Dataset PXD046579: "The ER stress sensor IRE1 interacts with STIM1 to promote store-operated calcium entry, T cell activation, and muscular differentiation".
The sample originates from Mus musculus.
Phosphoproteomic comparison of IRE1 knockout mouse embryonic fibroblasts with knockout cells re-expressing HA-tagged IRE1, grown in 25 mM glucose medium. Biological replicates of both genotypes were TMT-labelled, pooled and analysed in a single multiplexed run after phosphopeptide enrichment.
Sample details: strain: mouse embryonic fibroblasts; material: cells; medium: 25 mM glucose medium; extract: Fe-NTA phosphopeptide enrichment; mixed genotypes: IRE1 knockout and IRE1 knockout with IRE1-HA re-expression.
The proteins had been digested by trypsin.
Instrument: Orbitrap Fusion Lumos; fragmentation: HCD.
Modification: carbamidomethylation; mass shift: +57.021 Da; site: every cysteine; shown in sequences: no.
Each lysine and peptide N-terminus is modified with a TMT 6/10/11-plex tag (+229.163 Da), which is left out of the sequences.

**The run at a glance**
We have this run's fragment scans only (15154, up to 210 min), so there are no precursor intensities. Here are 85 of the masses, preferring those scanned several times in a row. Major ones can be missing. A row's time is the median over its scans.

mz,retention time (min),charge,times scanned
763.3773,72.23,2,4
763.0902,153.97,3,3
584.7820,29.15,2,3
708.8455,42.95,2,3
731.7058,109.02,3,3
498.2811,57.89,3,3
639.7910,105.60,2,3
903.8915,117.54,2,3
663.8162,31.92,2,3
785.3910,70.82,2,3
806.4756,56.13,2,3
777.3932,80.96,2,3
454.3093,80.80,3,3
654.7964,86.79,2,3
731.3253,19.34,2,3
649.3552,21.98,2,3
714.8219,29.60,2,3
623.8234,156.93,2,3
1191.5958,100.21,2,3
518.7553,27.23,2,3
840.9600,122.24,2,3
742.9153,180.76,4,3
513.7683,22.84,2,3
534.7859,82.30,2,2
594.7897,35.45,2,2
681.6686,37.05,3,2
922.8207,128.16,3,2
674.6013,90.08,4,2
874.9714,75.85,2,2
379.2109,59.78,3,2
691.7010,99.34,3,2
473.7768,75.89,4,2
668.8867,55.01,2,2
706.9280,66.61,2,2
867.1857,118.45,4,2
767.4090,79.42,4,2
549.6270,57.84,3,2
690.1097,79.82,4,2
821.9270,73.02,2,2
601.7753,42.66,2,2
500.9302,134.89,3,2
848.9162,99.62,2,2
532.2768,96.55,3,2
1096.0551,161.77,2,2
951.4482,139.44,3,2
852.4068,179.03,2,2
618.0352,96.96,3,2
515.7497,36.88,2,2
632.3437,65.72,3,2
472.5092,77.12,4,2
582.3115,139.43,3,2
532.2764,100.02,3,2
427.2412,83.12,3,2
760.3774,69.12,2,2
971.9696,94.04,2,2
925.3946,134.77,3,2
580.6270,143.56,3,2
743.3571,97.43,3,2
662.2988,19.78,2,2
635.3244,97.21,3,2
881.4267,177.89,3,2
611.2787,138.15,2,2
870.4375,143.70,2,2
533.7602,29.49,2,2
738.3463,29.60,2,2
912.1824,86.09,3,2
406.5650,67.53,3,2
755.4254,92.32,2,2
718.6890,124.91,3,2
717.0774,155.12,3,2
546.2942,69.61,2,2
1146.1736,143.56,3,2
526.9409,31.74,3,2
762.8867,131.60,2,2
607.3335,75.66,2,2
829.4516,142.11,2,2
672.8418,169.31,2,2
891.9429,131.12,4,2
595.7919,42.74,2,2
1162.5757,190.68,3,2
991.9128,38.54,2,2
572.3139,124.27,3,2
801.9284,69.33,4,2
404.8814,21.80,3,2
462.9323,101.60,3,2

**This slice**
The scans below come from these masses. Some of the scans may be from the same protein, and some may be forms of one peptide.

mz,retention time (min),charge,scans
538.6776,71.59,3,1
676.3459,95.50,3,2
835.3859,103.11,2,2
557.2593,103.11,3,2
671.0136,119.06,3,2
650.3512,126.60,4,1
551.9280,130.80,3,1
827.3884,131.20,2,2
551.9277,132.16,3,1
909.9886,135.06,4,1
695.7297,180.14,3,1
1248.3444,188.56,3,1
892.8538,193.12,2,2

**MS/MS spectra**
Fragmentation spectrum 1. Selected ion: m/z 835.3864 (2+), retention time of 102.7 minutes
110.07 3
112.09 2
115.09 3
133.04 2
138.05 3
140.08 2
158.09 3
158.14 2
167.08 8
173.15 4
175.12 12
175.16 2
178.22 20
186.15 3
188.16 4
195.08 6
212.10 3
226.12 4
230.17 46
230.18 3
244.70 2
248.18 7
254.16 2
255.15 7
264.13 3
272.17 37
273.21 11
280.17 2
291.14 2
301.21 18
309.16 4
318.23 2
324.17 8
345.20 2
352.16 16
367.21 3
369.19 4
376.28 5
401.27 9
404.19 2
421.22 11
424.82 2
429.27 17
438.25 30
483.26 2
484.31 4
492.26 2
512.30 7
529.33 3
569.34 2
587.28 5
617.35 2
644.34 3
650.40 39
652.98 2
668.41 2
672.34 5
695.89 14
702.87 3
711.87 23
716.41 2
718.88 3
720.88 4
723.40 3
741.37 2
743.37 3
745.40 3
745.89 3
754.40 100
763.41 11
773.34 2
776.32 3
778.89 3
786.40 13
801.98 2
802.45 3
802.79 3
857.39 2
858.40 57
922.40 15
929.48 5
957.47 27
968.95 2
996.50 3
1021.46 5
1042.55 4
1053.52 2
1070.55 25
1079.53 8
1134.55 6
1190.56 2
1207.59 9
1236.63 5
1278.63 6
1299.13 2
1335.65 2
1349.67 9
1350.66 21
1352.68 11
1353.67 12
Ions assigned:
* 175.12 = y1 +R
* 272.17 = y2 +P
* 301.21 = b1 +A
* 429.27 = b2 +Q
* 922.40 = b6
* 1021.46 = b7 +V
* 1134.55 = b8 +L
* 158.09 = y1-NH3
* 254.16 = y2-H2O
* 255.15 = y2-NH3
* 438.25 = y4-H3PO4
* 650.40 = y6-H3PO4
* 996.50 = y9-H3PO4
* 512.30 = b3-CH4SO
* 672.34 = b4-CH4SO
* 743.37 = b5-CH4SO
* 858.40 = b6-CH4SO
* 957.47 = b7-CH4SO
* 1070.55 = b8-CH4SO
* 273.21 = a1
* 401.27 = a2
* 786.40 = p-H3PO4++
* 112.09 = Imm-R-NH3
* 133.04 = Imm-C(cam)
* 230.17 = intact tag
Assignment: AQM(ox)CADVLPS(ph)PR (0.99)
Protein: DNA topoisomerase 2-alpha (Top2a, Q01320)

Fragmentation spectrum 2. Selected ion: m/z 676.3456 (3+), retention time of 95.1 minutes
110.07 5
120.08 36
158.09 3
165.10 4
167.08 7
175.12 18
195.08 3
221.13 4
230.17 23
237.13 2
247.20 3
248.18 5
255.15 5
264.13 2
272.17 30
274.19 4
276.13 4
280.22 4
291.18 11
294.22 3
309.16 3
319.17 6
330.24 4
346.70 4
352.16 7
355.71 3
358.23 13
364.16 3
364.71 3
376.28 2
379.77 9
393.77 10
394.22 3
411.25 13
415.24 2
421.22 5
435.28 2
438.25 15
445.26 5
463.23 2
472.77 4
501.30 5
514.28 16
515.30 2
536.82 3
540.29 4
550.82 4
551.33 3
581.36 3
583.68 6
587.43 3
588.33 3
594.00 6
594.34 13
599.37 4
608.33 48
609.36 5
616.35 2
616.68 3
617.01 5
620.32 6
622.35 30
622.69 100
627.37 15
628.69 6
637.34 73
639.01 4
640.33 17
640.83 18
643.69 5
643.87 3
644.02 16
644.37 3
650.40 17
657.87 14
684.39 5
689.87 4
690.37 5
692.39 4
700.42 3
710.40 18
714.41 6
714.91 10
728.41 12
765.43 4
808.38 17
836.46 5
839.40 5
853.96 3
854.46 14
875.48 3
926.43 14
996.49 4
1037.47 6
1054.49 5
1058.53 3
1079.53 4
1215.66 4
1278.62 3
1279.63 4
Ions assigned:
* 175.12 = y1 +R
* 272.17 = y2 +P
* 587.43 = b1 +K
* 294.22 = b1++
* 393.77 = b3++ +AQ
* 640.33 = b7++
* 689.87 = b8++ +V
* 158.09 = y1-NH3
* 255.15 = y2-NH3
* 438.25 = y4-H3PO4
* 551.33 = y5-H3PO4
* 650.40 = y6-H3PO4
* 765.43 = y7-H3PO4
* 836.46 = y8-H3PO4
* 996.49 = y9-H3PO4
* 1215.66 = b7-CH4SO
* 643.69 = p-H3PO4+++
* 230.17 = intact tag
* 640.83 = b7++ M+1
* 690.37 = b8++ M+1
Assignment: KAQM(ox)CADVLPS(ph)PR (0.99)
Protein: DNA topoisomerase 2-alpha (Top2a, Q01320)

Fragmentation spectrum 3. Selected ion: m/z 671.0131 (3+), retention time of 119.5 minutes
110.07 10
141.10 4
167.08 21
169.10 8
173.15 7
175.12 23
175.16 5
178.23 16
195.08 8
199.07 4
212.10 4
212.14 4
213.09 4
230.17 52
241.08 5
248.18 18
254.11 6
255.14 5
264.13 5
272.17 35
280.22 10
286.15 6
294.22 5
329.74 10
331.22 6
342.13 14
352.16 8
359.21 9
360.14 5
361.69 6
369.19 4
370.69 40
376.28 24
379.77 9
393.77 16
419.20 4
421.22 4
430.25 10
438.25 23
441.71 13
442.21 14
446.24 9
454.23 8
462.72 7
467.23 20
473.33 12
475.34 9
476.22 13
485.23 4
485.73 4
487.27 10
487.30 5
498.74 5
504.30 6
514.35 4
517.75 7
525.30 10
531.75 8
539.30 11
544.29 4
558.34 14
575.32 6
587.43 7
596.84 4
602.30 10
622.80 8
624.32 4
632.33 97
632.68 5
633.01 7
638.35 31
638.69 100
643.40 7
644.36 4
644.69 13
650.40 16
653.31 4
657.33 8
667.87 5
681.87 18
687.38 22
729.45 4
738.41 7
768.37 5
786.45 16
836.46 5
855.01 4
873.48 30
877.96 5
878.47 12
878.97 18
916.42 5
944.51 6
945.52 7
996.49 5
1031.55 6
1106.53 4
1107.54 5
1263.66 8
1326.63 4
Against scan 2, this peptide measures about 16.00 Da lighter. Recurring here: scan 2's b1, b1++, b3++, y1 and y2. Moved by the same mass, divided by the ion's charge: that scan's b7++ to 632.33, b8++ to 681.87.
Ions assigned:
* 175.12 = y1 +R
* 272.17 = y2 +P
* 587.43 = b1 +K
* 294.22 = b1++
* 329.74 = b2++ +A
* 393.77 = b3++ +Q
* 539.30 = b5++ +MC
* 1263.66 = b7 +AD
* 632.33 = b7++
* 681.87 = b8++ +V
* 738.41 = b9++ +L
* 255.14 = y2-NH3
* 438.25 = y4-H3PO4
* 650.40 = y6-H3PO4
* 836.46 = y8-H3PO4
* 916.42 = y8-H2O
* 996.49 = y9-H3PO4
* 1326.63 = y12-H3PO4
* 638.35 = p-H3PO4+++
* 230.17 = intact tag
Assignment: KAQMCADVLPS(ph)PR (0.99)
Protein: DNA topoisomerase 2-alpha (Top2a, Q01320)

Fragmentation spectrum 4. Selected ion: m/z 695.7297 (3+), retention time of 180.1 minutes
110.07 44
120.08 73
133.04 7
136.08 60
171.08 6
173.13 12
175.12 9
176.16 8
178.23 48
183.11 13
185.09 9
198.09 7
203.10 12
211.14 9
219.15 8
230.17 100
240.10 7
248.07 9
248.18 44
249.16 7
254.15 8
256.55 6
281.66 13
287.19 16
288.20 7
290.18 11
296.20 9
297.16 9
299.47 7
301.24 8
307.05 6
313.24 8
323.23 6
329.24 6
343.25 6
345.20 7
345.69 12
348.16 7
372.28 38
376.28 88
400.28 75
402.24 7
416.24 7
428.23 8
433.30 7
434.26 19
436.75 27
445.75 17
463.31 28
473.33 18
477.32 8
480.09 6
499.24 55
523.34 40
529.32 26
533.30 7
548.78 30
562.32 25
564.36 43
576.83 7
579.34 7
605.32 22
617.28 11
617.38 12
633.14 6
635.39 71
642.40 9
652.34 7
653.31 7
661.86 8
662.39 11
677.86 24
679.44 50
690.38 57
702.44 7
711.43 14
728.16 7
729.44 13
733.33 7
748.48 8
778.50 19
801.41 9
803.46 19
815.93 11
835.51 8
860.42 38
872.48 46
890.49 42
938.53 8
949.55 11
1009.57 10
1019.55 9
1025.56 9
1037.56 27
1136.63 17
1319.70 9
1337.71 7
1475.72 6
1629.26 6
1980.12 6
Ions assigned:
* 376.28 = y1 +K
* 463.31 = y2 +S
* 564.36 = y3 +T
* 635.39 = y4 +A
* 748.48 = y5 +I
* 835.51 = y6 +S
* 949.55 = y7 +N
* 287.19 = b1 +G
* 434.26 = b2 +F
* 562.32 = b3 +Q
* 690.38 = b4 +Q
* 803.46 = b5 +I
* 890.49 = b6 +S
* 1037.56 = b7 +F
* 1136.63 = b8 +V
* 1337.71 = b10 +NS
* 617.38 = y4-H2O
* 872.48 = b6-H2O
* 1019.55 = b7-H2O
* 1319.70 = b10-H2O
* 662.39 = a4
* 1009.57 = a7
* 120.08 = Imm-F
* 230.17 = intact tag
Assignment: GFQQISFVNSIATSK (0.99)
Protein: DNA topoisomerase 2-alpha (Top2a, Q01320)

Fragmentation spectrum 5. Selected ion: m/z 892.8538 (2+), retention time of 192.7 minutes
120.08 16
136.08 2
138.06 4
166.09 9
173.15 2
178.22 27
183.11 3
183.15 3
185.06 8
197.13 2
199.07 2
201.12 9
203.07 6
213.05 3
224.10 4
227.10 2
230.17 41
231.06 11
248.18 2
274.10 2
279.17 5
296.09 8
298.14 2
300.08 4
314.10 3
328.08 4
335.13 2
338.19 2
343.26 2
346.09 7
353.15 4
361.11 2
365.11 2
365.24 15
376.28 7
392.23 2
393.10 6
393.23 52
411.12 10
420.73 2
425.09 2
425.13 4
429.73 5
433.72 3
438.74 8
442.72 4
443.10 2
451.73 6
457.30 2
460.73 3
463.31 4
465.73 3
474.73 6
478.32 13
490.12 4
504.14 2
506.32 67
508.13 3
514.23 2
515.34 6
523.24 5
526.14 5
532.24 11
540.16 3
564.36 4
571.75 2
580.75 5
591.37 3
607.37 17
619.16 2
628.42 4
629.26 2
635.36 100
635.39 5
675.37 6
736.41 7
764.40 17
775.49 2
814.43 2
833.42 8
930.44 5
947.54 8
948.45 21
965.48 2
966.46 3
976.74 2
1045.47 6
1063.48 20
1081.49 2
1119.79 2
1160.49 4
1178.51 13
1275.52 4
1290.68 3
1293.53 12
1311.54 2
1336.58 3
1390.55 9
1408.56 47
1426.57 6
Ions assigned:
* 166.09 = y1 +F
* 279.17 = y2 +L
* 393.23 = b1 +Y
* 506.32 = b2 +L
* 635.36 = b3 +E
* 764.40 = b4 +E
* 833.42 = b5-H3PO4
* 948.45 = b6-H3PO4
* 1063.48 = b7-H3PO4
* 1178.51 = b8-H3PO4
* 1293.53 = b9-H3PO4
* 1408.56 = b10-H3PO4
* 365.24 = a1
* 478.32 = a2
* 607.37 = a3
* 736.41 = a4
* 203.07 = int DD-CO
* 231.06 = int DD
* 346.09 = int DDD
* 120.08 = Imm-F
* 136.08 = Imm-Y
* 230.17 = intact tag
Assignment: YLEES(ph)DDDDDLF (0.99)
Protein: DNA topoisomerase 2-alpha (Top2a, Q01320)

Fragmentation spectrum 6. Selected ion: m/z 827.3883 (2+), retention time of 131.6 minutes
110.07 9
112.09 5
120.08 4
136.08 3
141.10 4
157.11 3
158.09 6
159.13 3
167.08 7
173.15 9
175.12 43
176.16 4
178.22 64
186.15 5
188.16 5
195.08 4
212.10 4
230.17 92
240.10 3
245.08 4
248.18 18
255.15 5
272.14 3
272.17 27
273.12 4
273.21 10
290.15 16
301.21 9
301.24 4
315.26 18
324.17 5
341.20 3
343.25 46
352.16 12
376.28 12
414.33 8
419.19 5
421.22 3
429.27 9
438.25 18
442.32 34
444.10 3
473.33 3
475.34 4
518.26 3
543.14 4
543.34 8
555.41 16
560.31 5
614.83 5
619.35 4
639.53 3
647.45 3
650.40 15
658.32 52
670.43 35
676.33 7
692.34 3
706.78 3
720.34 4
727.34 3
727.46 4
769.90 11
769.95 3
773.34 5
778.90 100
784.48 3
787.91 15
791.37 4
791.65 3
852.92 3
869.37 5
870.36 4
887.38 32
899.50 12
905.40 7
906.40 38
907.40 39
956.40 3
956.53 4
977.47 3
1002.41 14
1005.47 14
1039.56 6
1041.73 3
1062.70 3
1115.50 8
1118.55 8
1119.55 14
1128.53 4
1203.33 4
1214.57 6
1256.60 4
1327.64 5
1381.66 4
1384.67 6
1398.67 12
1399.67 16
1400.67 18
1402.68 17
Compared with scan 1, this peptide measures about 16.00 Da lighter. Shared peaks include scan 1's b1, b2, y1 and y2. Moved by the same mass: scan 1's b6 to 906.40, b7 to 1005.47, b8 to 1118.55.
Ions assigned:
* 175.12 = y1 +R
* 272.17 = y2 +P
* 301.21 = b1 +A
* 429.27 = b2 +Q
* 560.31 = b3 +M
* 720.34 = b4 +C
* 791.37 = b5 +A
* 906.40 = b6 +D
* 1005.47 = b7 +V
* 1118.55 = b8 +L
* 157.11 = y1-H2O
* 158.09 = y1-NH3
* 255.15 = y2-NH3
* 341.20 = y3-H3PO4
* 438.25 = y4-H3PO4
* 650.40 = y6-H3PO4
* 273.21 = a1
* 692.34 = a4
* 977.47 = a7
* 112.09 = Imm-R-NH3
* 230.17 = intact tag
* 907.40 = b6 M+1
Assignment: AQMCADVLPS(ph)PR (0.99)
Protein: DNA topoisomerase 2-alpha (Top2a, Q01320)

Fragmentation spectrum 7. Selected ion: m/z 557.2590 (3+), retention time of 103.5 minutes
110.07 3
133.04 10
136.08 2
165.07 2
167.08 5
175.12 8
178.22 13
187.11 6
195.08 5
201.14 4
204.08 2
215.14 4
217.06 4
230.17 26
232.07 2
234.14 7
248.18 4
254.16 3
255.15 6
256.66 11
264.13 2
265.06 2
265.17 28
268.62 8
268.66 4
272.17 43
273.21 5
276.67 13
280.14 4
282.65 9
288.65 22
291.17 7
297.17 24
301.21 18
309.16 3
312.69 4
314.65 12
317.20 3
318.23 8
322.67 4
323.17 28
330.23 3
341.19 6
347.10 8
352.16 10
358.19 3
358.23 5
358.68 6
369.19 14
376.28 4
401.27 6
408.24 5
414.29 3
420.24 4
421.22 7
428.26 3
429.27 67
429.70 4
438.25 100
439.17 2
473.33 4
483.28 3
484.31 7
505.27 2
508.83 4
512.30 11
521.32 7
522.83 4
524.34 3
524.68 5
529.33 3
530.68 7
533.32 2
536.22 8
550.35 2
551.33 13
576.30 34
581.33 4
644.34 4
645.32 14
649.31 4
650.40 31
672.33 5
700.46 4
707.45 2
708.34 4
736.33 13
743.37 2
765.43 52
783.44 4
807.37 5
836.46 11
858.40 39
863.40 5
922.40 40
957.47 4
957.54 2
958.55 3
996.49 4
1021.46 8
Same neutral mass as scan 1, at another charge. The peaks in common include scan 1's b1, b2, b6, b7, y1 and y2.
Ions assigned:
* 175.12 = y1 +R
* 272.17 = y2 +P
* 439.17 = y3 +S(ph)
* 536.22 = y4 +P
* 268.62 = y4++
* 649.31 = y5 +L
* 863.40 = y7 +DV
* 301.21 = b1 +A
* 429.27 = b2 +Q
* 576.30 = b3 +M(ox)
* 736.33 = b4 +C
* 807.37 = b5 +A
* 922.40 = b6 +D
* 1021.46 = b7 +V
* 254.16 = y2-H2O
* 255.15 = y2-NH3
* 341.19 = y3-H3PO4
* 438.25 = y4-H3PO4
* 551.33 = y5-H3PO4
* 650.40 = y6-H3PO4
* 765.43 = y7-H3PO4
* 836.46 = y8-H3PO4
* 996.49 = y9-H3PO4
* 512.30 = b3-CH4SO
* 672.33 = b4-CH4SO
* 743.37 = b5-CH4SO
* 858.40 = b6-CH4SO
* 957.47 = b7-CH4SO
* 273.21 = a1
* 401.27 = a2
* 708.34 = a4
* 204.08 = int CA-CO
* 232.07 = int CA
* 265.06 = int PS(ph)
* 347.10 = int CAD
* 133.04 = Imm-C(cam)
* 230.17 = intact tag
Assignment: AQM(ox)CADVLPS(ph)PR (0.99)
Protein: DNA topoisomerase 2-alpha (Top2a, Q01320)

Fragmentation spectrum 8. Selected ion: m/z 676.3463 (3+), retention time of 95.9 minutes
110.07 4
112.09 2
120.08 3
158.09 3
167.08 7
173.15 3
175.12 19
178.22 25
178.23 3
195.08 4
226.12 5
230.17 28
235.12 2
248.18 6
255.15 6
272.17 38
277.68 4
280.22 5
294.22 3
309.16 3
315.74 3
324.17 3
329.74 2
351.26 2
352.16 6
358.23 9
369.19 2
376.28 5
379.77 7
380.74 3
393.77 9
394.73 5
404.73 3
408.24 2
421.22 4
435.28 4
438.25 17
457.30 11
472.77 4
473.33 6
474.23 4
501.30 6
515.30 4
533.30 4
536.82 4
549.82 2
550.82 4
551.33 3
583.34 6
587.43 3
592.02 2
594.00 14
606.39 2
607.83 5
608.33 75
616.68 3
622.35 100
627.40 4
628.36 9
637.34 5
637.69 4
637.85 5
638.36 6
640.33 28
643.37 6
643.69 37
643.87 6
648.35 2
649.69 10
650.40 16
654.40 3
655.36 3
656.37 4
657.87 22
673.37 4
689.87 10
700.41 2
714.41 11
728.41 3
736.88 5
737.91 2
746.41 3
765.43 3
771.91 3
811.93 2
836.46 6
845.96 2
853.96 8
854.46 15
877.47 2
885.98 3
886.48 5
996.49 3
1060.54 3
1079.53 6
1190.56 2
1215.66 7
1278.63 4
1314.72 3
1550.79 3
Same precursor as scan 2. Shared peaks include that scan's b1, b1++, b3++, b7++, b8++, y1 and y2.
Ions assigned:
* 175.12 = y1 +R
* 272.17 = y2 +P
* 587.43 = b1 +K
* 294.22 = b1++
* 329.74 = b2++ +A
* 393.77 = b3++ +Q
* 640.33 = b7++
* 689.87 = b8++ +V
* 746.41 = b9++ +L
* 158.09 = y1-NH3
* 255.15 = y2-NH3
* 438.25 = y4-H3PO4
* 551.33 = y5-H3PO4
* 650.40 = y6-H3PO4
* 765.43 = y7-H3PO4
* 836.46 = y8-H3PO4
* 996.49 = y9-H3PO4
* 1215.66 = b7-CH4SO
* 1314.72 = b8-CH4SO
* 643.69 = p-H3PO4+++
* 112.09 = Imm-R-NH3
* 230.17 = intact tag
Assignment: KAQM(ox)CADVLPS(ph)PR (0.99)
Protein: DNA topoisomerase 2-alpha (Top2a, Q01320)

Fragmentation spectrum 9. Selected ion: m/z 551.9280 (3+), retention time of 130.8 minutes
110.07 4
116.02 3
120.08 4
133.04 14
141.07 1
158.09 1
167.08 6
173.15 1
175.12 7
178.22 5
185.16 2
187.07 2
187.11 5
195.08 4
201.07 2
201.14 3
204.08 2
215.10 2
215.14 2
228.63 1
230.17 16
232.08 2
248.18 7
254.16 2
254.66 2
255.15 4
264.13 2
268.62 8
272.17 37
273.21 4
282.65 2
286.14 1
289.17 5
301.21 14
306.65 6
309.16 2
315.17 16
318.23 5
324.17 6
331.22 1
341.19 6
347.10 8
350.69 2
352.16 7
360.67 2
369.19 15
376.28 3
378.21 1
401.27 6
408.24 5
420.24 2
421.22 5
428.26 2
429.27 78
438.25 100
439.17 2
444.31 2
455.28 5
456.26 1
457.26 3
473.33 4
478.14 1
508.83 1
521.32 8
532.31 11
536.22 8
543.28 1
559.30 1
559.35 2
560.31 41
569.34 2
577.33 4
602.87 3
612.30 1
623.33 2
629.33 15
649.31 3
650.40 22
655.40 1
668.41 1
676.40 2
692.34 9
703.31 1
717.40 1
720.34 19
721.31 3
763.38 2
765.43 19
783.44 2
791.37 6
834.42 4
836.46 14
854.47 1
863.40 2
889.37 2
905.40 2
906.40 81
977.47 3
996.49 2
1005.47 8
The same neutral mass as scan 6, in a different charge state. The peaks in common include that scan's b2, b3, b4, b5, b6, b7, y1 and y2.
Ions assigned:
* 175.12 = y1 +R
* 272.17 = y2 +P
* 439.17 = y3 +S(ph)
* 536.22 = y4 +P
* 268.62 = y4++
* 649.31 = y5 +L
* 863.40 = y7 +DV
* 301.21 = b1 +A
* 429.27 = b2 +Q
* 560.31 = b3 +M
* 720.34 = b4 +C
* 791.37 = b5 +A
* 906.40 = b6 +D
* 1005.47 = b7 +V
* 158.09 = y1-NH3
* 254.16 = y2-H2O
* 255.15 = y2-NH3
* 341.19 = y3-H3PO4
* 438.25 = y4-H3PO4
* 650.40 = y6-H3PO4
* 765.43 = y7-H3PO4
* 836.46 = y8-H3PO4
* 996.49 = y9-H3PO4
* 543.28 = b3-NH3
* 703.31 = b4-NH3
* 889.37 = b6-NH3
* 273.21 = a1
* 401.27 = a2
* 532.31 = a3
* 692.34 = a4
* 763.38 = a5
* 977.47 = a7
* 187.07 = int AD
* 187.11 = int DV-CO
* 204.08 = int CA-CO
* 215.10 = int DV
* 232.08 = int CA
* 286.14 = int ADV
* 347.10 = int CAD
* 478.14 = int MCAD
* 133.04 = Imm-C(cam)
* 230.17 = intact tag
Assignment: AQMCADVLPS(ph)PR (0.99)
Protein: DNA topoisomerase 2-alpha (Top2a, Q01320)

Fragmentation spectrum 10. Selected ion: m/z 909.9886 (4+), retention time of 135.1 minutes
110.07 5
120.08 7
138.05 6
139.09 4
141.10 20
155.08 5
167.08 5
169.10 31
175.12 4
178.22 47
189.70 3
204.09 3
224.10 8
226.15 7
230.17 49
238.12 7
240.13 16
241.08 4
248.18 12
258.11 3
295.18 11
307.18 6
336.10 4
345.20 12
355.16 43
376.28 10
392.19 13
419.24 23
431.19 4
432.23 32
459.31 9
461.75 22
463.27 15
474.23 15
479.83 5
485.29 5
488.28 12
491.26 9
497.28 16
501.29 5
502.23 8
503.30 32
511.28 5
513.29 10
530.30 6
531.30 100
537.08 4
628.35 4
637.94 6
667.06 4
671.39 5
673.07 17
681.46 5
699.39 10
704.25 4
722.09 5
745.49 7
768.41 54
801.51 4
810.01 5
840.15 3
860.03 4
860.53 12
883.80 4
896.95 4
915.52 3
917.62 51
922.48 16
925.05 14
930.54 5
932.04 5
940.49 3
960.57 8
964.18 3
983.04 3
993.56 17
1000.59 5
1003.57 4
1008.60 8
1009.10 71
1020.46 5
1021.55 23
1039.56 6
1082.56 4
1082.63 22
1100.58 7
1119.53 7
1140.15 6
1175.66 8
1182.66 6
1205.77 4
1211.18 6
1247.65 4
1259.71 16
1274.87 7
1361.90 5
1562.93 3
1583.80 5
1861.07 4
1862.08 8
Ions assigned:
* 376.28 = y1 +K
* 917.62 = y4 +PSK
* 459.31 = y4++
* 1274.87 = y5 +K
* 637.94 = y5++
* 1361.90 = y6 +S
* 681.46 = y6++
* 745.49 = y7++ +Q
* 810.01 = y8++ +E
* 860.53 = y9++ +T
* 925.05 = y10++ +E
* 960.57 = y11++ +A
* 1009.10 = y12++ +P
* 673.07 = y12+++
* 1082.63 = y13++ +F
* 722.09 = y13+++
* 1140.15 = y14++ +D
* 1175.66 = y15++ +A
* 1211.18 = y16++ +A
* 1259.71 = y17++ +P
* 840.15 = y17+++
* 345.20 = b1 +D
* 432.23 = b2 +S
* 531.30 = b3 +V
* 628.35 = b4 +P
* 699.39 = b5 +A
* 1020.46 = b8 +S(ph)PG
* 1119.53 = b9 +V
* 1000.59 = y12-NH3++
* 513.29 = b3-H2O
* 768.41 = b6-H3PO4
* 922.48 = b8-H3PO4
* 1021.55 = b9-H3PO4
* 503.30 = a3
* 671.39 = a5
* 141.10 = int PA-CO
* 155.08 = int PG
* 169.10 = int PA
* 240.13 = int PAA
* 258.11 = int EQ
* 336.10 = int PAS(ph)
* 355.16 = int PAAD
* 431.19 = int ADFP
* 502.23 = int PAADF
* 120.08 = Imm-F
* 230.17 = intact tag
Assignment: DSVPAS(ph)PGVPAADFPAETEQSKPSKK (0.99)
Protein: DNA topoisomerase 2-alpha (Top2a, Q01320)

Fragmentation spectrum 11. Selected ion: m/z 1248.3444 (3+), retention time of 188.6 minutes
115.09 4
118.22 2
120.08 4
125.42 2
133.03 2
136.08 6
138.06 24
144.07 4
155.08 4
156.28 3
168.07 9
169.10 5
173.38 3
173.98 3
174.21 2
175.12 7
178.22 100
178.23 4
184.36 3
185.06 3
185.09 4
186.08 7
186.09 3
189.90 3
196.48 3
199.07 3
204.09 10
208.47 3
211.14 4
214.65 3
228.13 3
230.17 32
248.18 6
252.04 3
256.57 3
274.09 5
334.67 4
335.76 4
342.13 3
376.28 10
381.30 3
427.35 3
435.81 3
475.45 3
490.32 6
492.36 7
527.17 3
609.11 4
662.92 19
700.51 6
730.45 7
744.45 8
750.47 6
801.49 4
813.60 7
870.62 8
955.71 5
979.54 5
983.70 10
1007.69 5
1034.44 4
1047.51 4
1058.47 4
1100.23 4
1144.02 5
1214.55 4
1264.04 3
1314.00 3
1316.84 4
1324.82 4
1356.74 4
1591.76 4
Ions assigned:
* 376.28 = y1 +K
* 490.32 = y2 +N
* 750.47 = y4 +FI
* 979.54 = y6 +ND
* 1356.74 = y9 +LTY
* 700.51 = b2 +KL
* 813.60 = b3 +L
* 870.62 = b4 +G
* 435.81 = b4++
* 983.70 = b5 +L
* 492.36 = b5++
* 1324.82 = b8 +PED
* 662.92 = b8++
* 744.45 = b9++ +Y
* 955.71 = a5
* 342.13 = int PED
* 120.08 = Imm-F
* 136.08 = Imm-Y
* 230.17 = intact tag
Assignment: KLLGLPEDYLYGQSTSYLTYNDFINK (0.90)
Protein: DNA topoisomerase 2-alpha (Top2a, Q01320)

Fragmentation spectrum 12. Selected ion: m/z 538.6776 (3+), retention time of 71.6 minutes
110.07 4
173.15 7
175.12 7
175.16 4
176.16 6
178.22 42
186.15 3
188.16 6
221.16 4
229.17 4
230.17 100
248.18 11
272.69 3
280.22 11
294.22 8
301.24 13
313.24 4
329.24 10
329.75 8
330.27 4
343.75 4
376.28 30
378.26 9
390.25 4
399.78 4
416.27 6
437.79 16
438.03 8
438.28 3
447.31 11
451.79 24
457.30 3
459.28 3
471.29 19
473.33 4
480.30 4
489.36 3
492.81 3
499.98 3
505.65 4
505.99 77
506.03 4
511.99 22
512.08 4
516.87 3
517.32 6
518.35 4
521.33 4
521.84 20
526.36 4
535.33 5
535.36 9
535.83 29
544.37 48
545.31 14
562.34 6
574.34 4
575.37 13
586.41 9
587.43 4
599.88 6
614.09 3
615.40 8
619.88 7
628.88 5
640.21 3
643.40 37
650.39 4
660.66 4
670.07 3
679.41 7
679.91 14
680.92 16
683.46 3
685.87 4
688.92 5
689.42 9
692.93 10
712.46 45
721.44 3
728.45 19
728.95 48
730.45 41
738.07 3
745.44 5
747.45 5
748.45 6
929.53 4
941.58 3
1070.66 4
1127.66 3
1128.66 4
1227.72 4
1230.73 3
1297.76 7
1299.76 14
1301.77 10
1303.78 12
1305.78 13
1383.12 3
Ions assigned:
* 376.28 = y1 +K
* 447.31 = y2 +A
* 544.37 = y3 +P
* 272.69 = y3++
* 615.40 = y4 +A
* 712.46 = y5 +P
* 535.36 = y6++ +K
* 599.88 = y7++ +E
* 643.40 = y8++ +S
* 329.24 = b1 +V
* 416.27 = b2 +S
* 545.31 = b3 +E
* 451.79 = b4++ +K
* 1070.66 = b6 +PA
* 535.83 = b6++
* 619.88 = b8++ +PA
* 526.36 = y3-H2O
* 301.24 = a1
* 517.32 = a3
* 574.34 = int SEK
* 230.17 = intact tag
Assignment: VSEKPAPAK (0.99)
Protein: DNA topoisomerase 2-alpha (Top2a, Q01320)

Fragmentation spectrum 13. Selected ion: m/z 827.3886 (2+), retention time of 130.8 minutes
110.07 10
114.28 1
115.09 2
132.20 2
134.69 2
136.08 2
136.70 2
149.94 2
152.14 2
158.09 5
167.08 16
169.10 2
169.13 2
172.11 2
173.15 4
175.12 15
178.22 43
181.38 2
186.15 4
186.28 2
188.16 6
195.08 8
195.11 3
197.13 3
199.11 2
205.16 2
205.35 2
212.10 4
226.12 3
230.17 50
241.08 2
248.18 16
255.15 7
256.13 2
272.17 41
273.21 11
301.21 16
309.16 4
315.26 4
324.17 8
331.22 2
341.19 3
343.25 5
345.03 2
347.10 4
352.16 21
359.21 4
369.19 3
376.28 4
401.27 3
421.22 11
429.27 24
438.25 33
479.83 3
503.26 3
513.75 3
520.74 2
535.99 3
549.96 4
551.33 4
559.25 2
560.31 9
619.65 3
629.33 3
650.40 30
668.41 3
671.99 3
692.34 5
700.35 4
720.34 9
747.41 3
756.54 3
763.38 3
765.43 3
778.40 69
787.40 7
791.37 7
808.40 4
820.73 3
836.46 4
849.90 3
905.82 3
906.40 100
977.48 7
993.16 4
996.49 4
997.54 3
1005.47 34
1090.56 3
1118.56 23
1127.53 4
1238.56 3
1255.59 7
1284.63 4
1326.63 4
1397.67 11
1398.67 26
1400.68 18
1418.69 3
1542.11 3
The same neutral mass as scan 9, in a different charge state and at about the same time. Recurring here: scan 9's b2, b3, b4, b5, b6, b7, y1 and y2.
Ions assigned:
* 175.12 = y1 +R
* 272.17 = y2 +P
* 301.21 = b1 +A
* 429.27 = b2 +Q
* 560.31 = b3 +M
* 720.34 = b4 +C
* 791.37 = b5 +A
* 906.40 = b6 +D
* 1005.47 = b7 +V
* 1118.56 = b8 +L
* 158.09 = y1-NH3
* 255.15 = y2-NH3
* 341.19 = y3-H3PO4
* 438.25 = y4-H3PO4
* 551.33 = y5-H3PO4
* 650.40 = y6-H3PO4
* 765.43 = y7-H3PO4
* 836.46 = y8-H3PO4
* 996.49 = y9-H3PO4
* 1127.53 = y10-H3PO4
* 1255.59 = y11-H3PO4
* 1284.63 = b10-H3PO4
* 273.21 = a1
* 401.27 = a2
* 692.34 = a4
* 763.38 = a5
* 977.48 = a7
* 1090.56 = a8
* 778.40 = p-H3PO4++
* 347.10 = int CAD
* 230.17 = intact tag
Assignment: AQMCADVLPS(ph)PR (0.99)
Protein: DNA topoisomerase 2-alpha (Top2a, Q01320)

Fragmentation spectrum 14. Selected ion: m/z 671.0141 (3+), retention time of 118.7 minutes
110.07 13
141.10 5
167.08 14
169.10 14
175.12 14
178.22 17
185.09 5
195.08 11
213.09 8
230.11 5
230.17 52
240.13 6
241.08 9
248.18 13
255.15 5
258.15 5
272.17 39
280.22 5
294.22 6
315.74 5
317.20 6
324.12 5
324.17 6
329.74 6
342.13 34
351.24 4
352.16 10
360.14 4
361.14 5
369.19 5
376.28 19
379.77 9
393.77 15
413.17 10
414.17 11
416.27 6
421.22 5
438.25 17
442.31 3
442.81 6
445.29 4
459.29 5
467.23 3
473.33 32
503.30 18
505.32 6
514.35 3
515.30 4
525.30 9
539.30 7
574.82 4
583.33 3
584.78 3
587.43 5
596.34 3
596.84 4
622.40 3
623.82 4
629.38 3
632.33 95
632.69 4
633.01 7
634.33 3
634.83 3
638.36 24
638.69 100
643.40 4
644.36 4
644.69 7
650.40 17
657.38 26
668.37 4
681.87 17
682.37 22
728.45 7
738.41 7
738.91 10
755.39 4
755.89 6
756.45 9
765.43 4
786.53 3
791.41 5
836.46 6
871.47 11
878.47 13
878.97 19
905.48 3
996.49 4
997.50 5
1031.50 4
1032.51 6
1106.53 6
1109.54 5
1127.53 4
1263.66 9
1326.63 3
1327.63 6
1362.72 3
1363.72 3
Same precursor as scan 3. Shared peaks include scan 3's b3++, b5++, b7, b7++, b8++, b9++, y1 and y2.
Ions assigned:
* 175.12 = y1 +R
* 272.17 = y2 +P
* 587.43 = b1 +K
* 294.22 = b1++
* 329.74 = b2++ +A
* 786.53 = b3 +Q
* 393.77 = b3++
* 459.29 = b4++ +M
* 539.30 = b5++ +C
* 574.82 = b6++ +A
* 1263.66 = b7 +D
* 632.33 = b7++
* 1362.72 = b8 +V
* 681.87 = b8++
* 738.41 = b9++ +L
* 255.15 = y2-NH3
* 438.25 = y4-H3PO4
* 650.40 = y6-H3PO4
* 765.43 = y7-H3PO4
* 836.46 = y8-H3PO4
* 996.49 = y9-H3PO4
* 1127.53 = y10-H3PO4
* 1326.63 = y12-H3PO4
* 623.82 = b7-NH3++
* 638.36 = p-H3PO4+++
* 230.17 = intact tag
* 682.37 = b8++ M+1
* 738.91 = b9++ M+1
* 1363.72 = b8 M+1
Assignment: KAQMCADVLPS(ph)PR (0.99)
Protein: DNA topoisomerase 2-alpha (Top2a, Q01320)

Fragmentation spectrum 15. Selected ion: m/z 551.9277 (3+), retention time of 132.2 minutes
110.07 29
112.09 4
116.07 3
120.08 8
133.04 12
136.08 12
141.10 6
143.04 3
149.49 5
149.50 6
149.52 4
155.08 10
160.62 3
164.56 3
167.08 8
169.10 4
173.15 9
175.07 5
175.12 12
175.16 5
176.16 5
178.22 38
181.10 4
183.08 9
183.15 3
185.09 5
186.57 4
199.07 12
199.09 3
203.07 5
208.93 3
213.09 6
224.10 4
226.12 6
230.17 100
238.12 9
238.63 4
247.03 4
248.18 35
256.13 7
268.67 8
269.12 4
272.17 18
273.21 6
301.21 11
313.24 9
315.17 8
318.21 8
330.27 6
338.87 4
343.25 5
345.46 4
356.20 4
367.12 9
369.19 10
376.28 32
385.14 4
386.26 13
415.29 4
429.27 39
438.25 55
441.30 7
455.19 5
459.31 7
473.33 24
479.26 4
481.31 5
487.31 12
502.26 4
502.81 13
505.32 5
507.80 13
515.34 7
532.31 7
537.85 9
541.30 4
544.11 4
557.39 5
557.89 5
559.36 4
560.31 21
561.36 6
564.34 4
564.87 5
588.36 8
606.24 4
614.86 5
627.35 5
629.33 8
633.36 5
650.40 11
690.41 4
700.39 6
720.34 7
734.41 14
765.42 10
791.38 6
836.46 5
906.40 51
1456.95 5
The same neutral mass as scan 6, at another charge. Recurring here: that scan's b1, b2, b3, b4, b5, b6, y1 and y2.
Ions assigned:
* 175.12 = y1 +R
* 272.17 = y2 +P
* 301.21 = b1 +A
* 429.27 = b2 +Q
* 560.31 = b3 +M
* 720.34 = b4 +C
* 791.38 = b5 +A
* 906.40 = b6 +D
* 438.25 = y4-H3PO4
* 650.40 = y6-H3PO4
* 765.42 = y7-H3PO4
* 836.46 = y8-H3PO4
* 273.21 = a1
* 532.31 = a3
* 112.09 = Imm-R-NH3
* 133.04 = Imm-C(cam)
* 230.17 = intact tag
Assignment: AQMCADVLPS(ph)PR (0.99)
Protein: DNA topoisomerase 2-alpha (Top2a, Q01320)

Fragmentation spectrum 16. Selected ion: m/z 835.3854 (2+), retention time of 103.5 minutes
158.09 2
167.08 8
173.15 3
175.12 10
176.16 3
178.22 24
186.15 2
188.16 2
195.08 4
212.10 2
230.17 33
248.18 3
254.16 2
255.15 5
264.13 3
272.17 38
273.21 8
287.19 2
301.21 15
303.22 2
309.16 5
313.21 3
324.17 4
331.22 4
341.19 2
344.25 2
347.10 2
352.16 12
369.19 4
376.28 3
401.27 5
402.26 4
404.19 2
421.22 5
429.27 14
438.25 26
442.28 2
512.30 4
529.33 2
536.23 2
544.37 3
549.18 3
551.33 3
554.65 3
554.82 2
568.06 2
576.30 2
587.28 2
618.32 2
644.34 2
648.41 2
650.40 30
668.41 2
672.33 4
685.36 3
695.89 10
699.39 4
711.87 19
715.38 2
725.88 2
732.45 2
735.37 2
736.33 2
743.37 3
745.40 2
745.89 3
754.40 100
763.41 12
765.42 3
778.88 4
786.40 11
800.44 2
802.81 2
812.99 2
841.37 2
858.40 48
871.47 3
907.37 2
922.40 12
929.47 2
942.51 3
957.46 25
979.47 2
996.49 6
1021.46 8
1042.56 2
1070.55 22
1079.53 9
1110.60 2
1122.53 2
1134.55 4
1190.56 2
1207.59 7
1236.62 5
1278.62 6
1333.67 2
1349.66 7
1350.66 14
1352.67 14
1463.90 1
The same neutral mass as scan 7, at another charge and at about the same time. Shared peaks include that scan's b2, b3, b4, b6, b7, y1, y2 and y4.
Ions assigned:
* 175.12 = y1 +R
* 272.17 = y2 +P
* 536.23 = y4 +PS(ph)
* 301.21 = b1 +A
* 429.27 = b2 +Q
* 576.30 = b3 +M(ox)
* 736.33 = b4 +C
* 922.40 = b6 +AD
* 1021.46 = b7 +V
* 1134.55 = b8 +L
* 158.09 = y1-NH3
* 254.16 = y2-H2O
* 255.15 = y2-NH3
* 341.19 = y3-H3PO4
* 438.25 = y4-H3PO4
* 551.33 = y5-H3PO4
* 650.40 = y6-H3PO4
* 765.42 = y7-H3PO4
* 996.49 = y9-H3PO4
* 512.30 = b3-CH4SO
* 672.33 = b4-CH4SO
* 743.37 = b5-CH4SO
* 858.40 = b6-CH4SO
* 957.46 = b7-CH4SO
* 1070.55 = b8-CH4SO
* 273.21 = a1
* 401.27 = a2
* 786.40 = p-H3PO4++
* 347.10 = int CAD
* 230.17 = intact tag
Assignment: AQM(ox)CADVLPS(ph)PR (0.99)
Protein: DNA topoisomerase 2-alpha (Top2a, Q01320)

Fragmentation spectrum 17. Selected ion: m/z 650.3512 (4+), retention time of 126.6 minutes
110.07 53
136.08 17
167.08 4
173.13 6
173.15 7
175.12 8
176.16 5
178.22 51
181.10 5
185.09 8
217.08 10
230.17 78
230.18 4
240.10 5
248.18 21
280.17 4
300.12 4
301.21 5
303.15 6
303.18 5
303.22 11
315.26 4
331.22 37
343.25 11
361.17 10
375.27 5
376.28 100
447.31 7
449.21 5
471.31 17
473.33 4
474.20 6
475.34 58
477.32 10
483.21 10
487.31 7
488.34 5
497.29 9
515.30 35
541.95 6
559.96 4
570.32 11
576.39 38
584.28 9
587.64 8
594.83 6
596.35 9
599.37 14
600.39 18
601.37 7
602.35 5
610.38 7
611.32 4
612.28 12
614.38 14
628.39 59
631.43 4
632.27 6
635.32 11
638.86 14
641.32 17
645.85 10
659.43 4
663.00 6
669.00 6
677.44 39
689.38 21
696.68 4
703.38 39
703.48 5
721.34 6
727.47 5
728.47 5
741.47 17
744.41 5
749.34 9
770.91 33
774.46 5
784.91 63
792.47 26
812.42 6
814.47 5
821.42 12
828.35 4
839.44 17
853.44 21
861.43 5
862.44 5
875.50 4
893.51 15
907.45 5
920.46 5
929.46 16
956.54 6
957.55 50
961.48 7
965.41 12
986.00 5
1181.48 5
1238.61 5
Ions assigned:
* 376.28 = y1 +K
* 475.34 = y2 +V
* 576.39 = y3 +T
* 677.44 = y4 +T
* 792.47 = y5 +D
* 893.51 = y6 +T
* 821.42 = y11++
* 929.46 = y13++ +TD
* 986.00 = y14++ +I
* 331.22 = b1 +T
* 515.30 = b3 +PS
* 628.39 = b4 +L
* 741.47 = b5 +I
* 957.55 = b7 +TD
* 638.86 = b9++ +YR
* 703.38 = b10++ +E
* 784.91 = b11++ +Y
* 853.44 = b12++ +H
* 961.48 = b14++ +TD
* 641.32 = b14+++
* 659.43 = y4-H2O
* 774.46 = y5-H2O
* 875.50 = y6-H2O
* 812.42 = y11-H2O++
* 920.46 = y13-H2O++
* 497.29 = b3-H2O
* 610.38 = b4-H2O
* 303.22 = a1
* 487.31 = a3
* 600.39 = a4
* 645.85 = p-H2O++++
* 167.08 = int PS-H2O
* 185.09 = int PS
* 217.08 = int TD
* 449.21 = int YRE
* 612.28 = int YREY
* 110.07 = Imm-H
* 136.08 = Imm-Y
* 230.17 = intact tag
Assignment: TPSLITDYREYHTDTTVK (0.99)
Protein: DNA topoisomerase 2-alpha (Top2a, Q01320)

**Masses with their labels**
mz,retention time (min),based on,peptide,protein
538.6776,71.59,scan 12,VSEKPAPAK,Top2a
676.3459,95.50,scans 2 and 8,KAQM(ox)CADVLPS(ph)PR,Top2a
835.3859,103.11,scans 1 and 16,AQM(ox)CADVLPS(ph)PR,Top2a
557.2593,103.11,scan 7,AQM(ox)CADVLPS(ph)PR,Top2a
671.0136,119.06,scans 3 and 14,KAQMCADVLPS(ph)PR,Top2a
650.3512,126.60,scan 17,TPSLITDYREYHTDTTVK,Top2a
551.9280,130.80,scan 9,AQMCADVLPS(ph)PR,Top2a
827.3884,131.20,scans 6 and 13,AQMCADVLPS(ph)PR,Top2a
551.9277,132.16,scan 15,AQMCADVLPS(ph)PR,Top2a
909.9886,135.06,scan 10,DSVPAS(ph)PGVPAADFPAETEQSKPSKK,Top2a
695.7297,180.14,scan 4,GFQQISFVNSIATSK,Top2a
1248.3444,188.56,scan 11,KLLGLPEDYLYGQSTSYLTYNDFINK,Top2a
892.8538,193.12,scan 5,YLEES(ph)DDDDDLF,Top2a

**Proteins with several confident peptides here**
- Scans 1, 2, 3, 4, 5, 6, 7, 8, 9, 10, 11, 12, 13, 14, 15, 16 and 17: 8 peptides of DNA topoisomerase 2-alpha (Top2a, Q01320). These scans cover residues 306-320, 675-700, 949-966, 1201-1213, 1383-1408, 1447-1455 and 1517-1528 of its 1528 residues.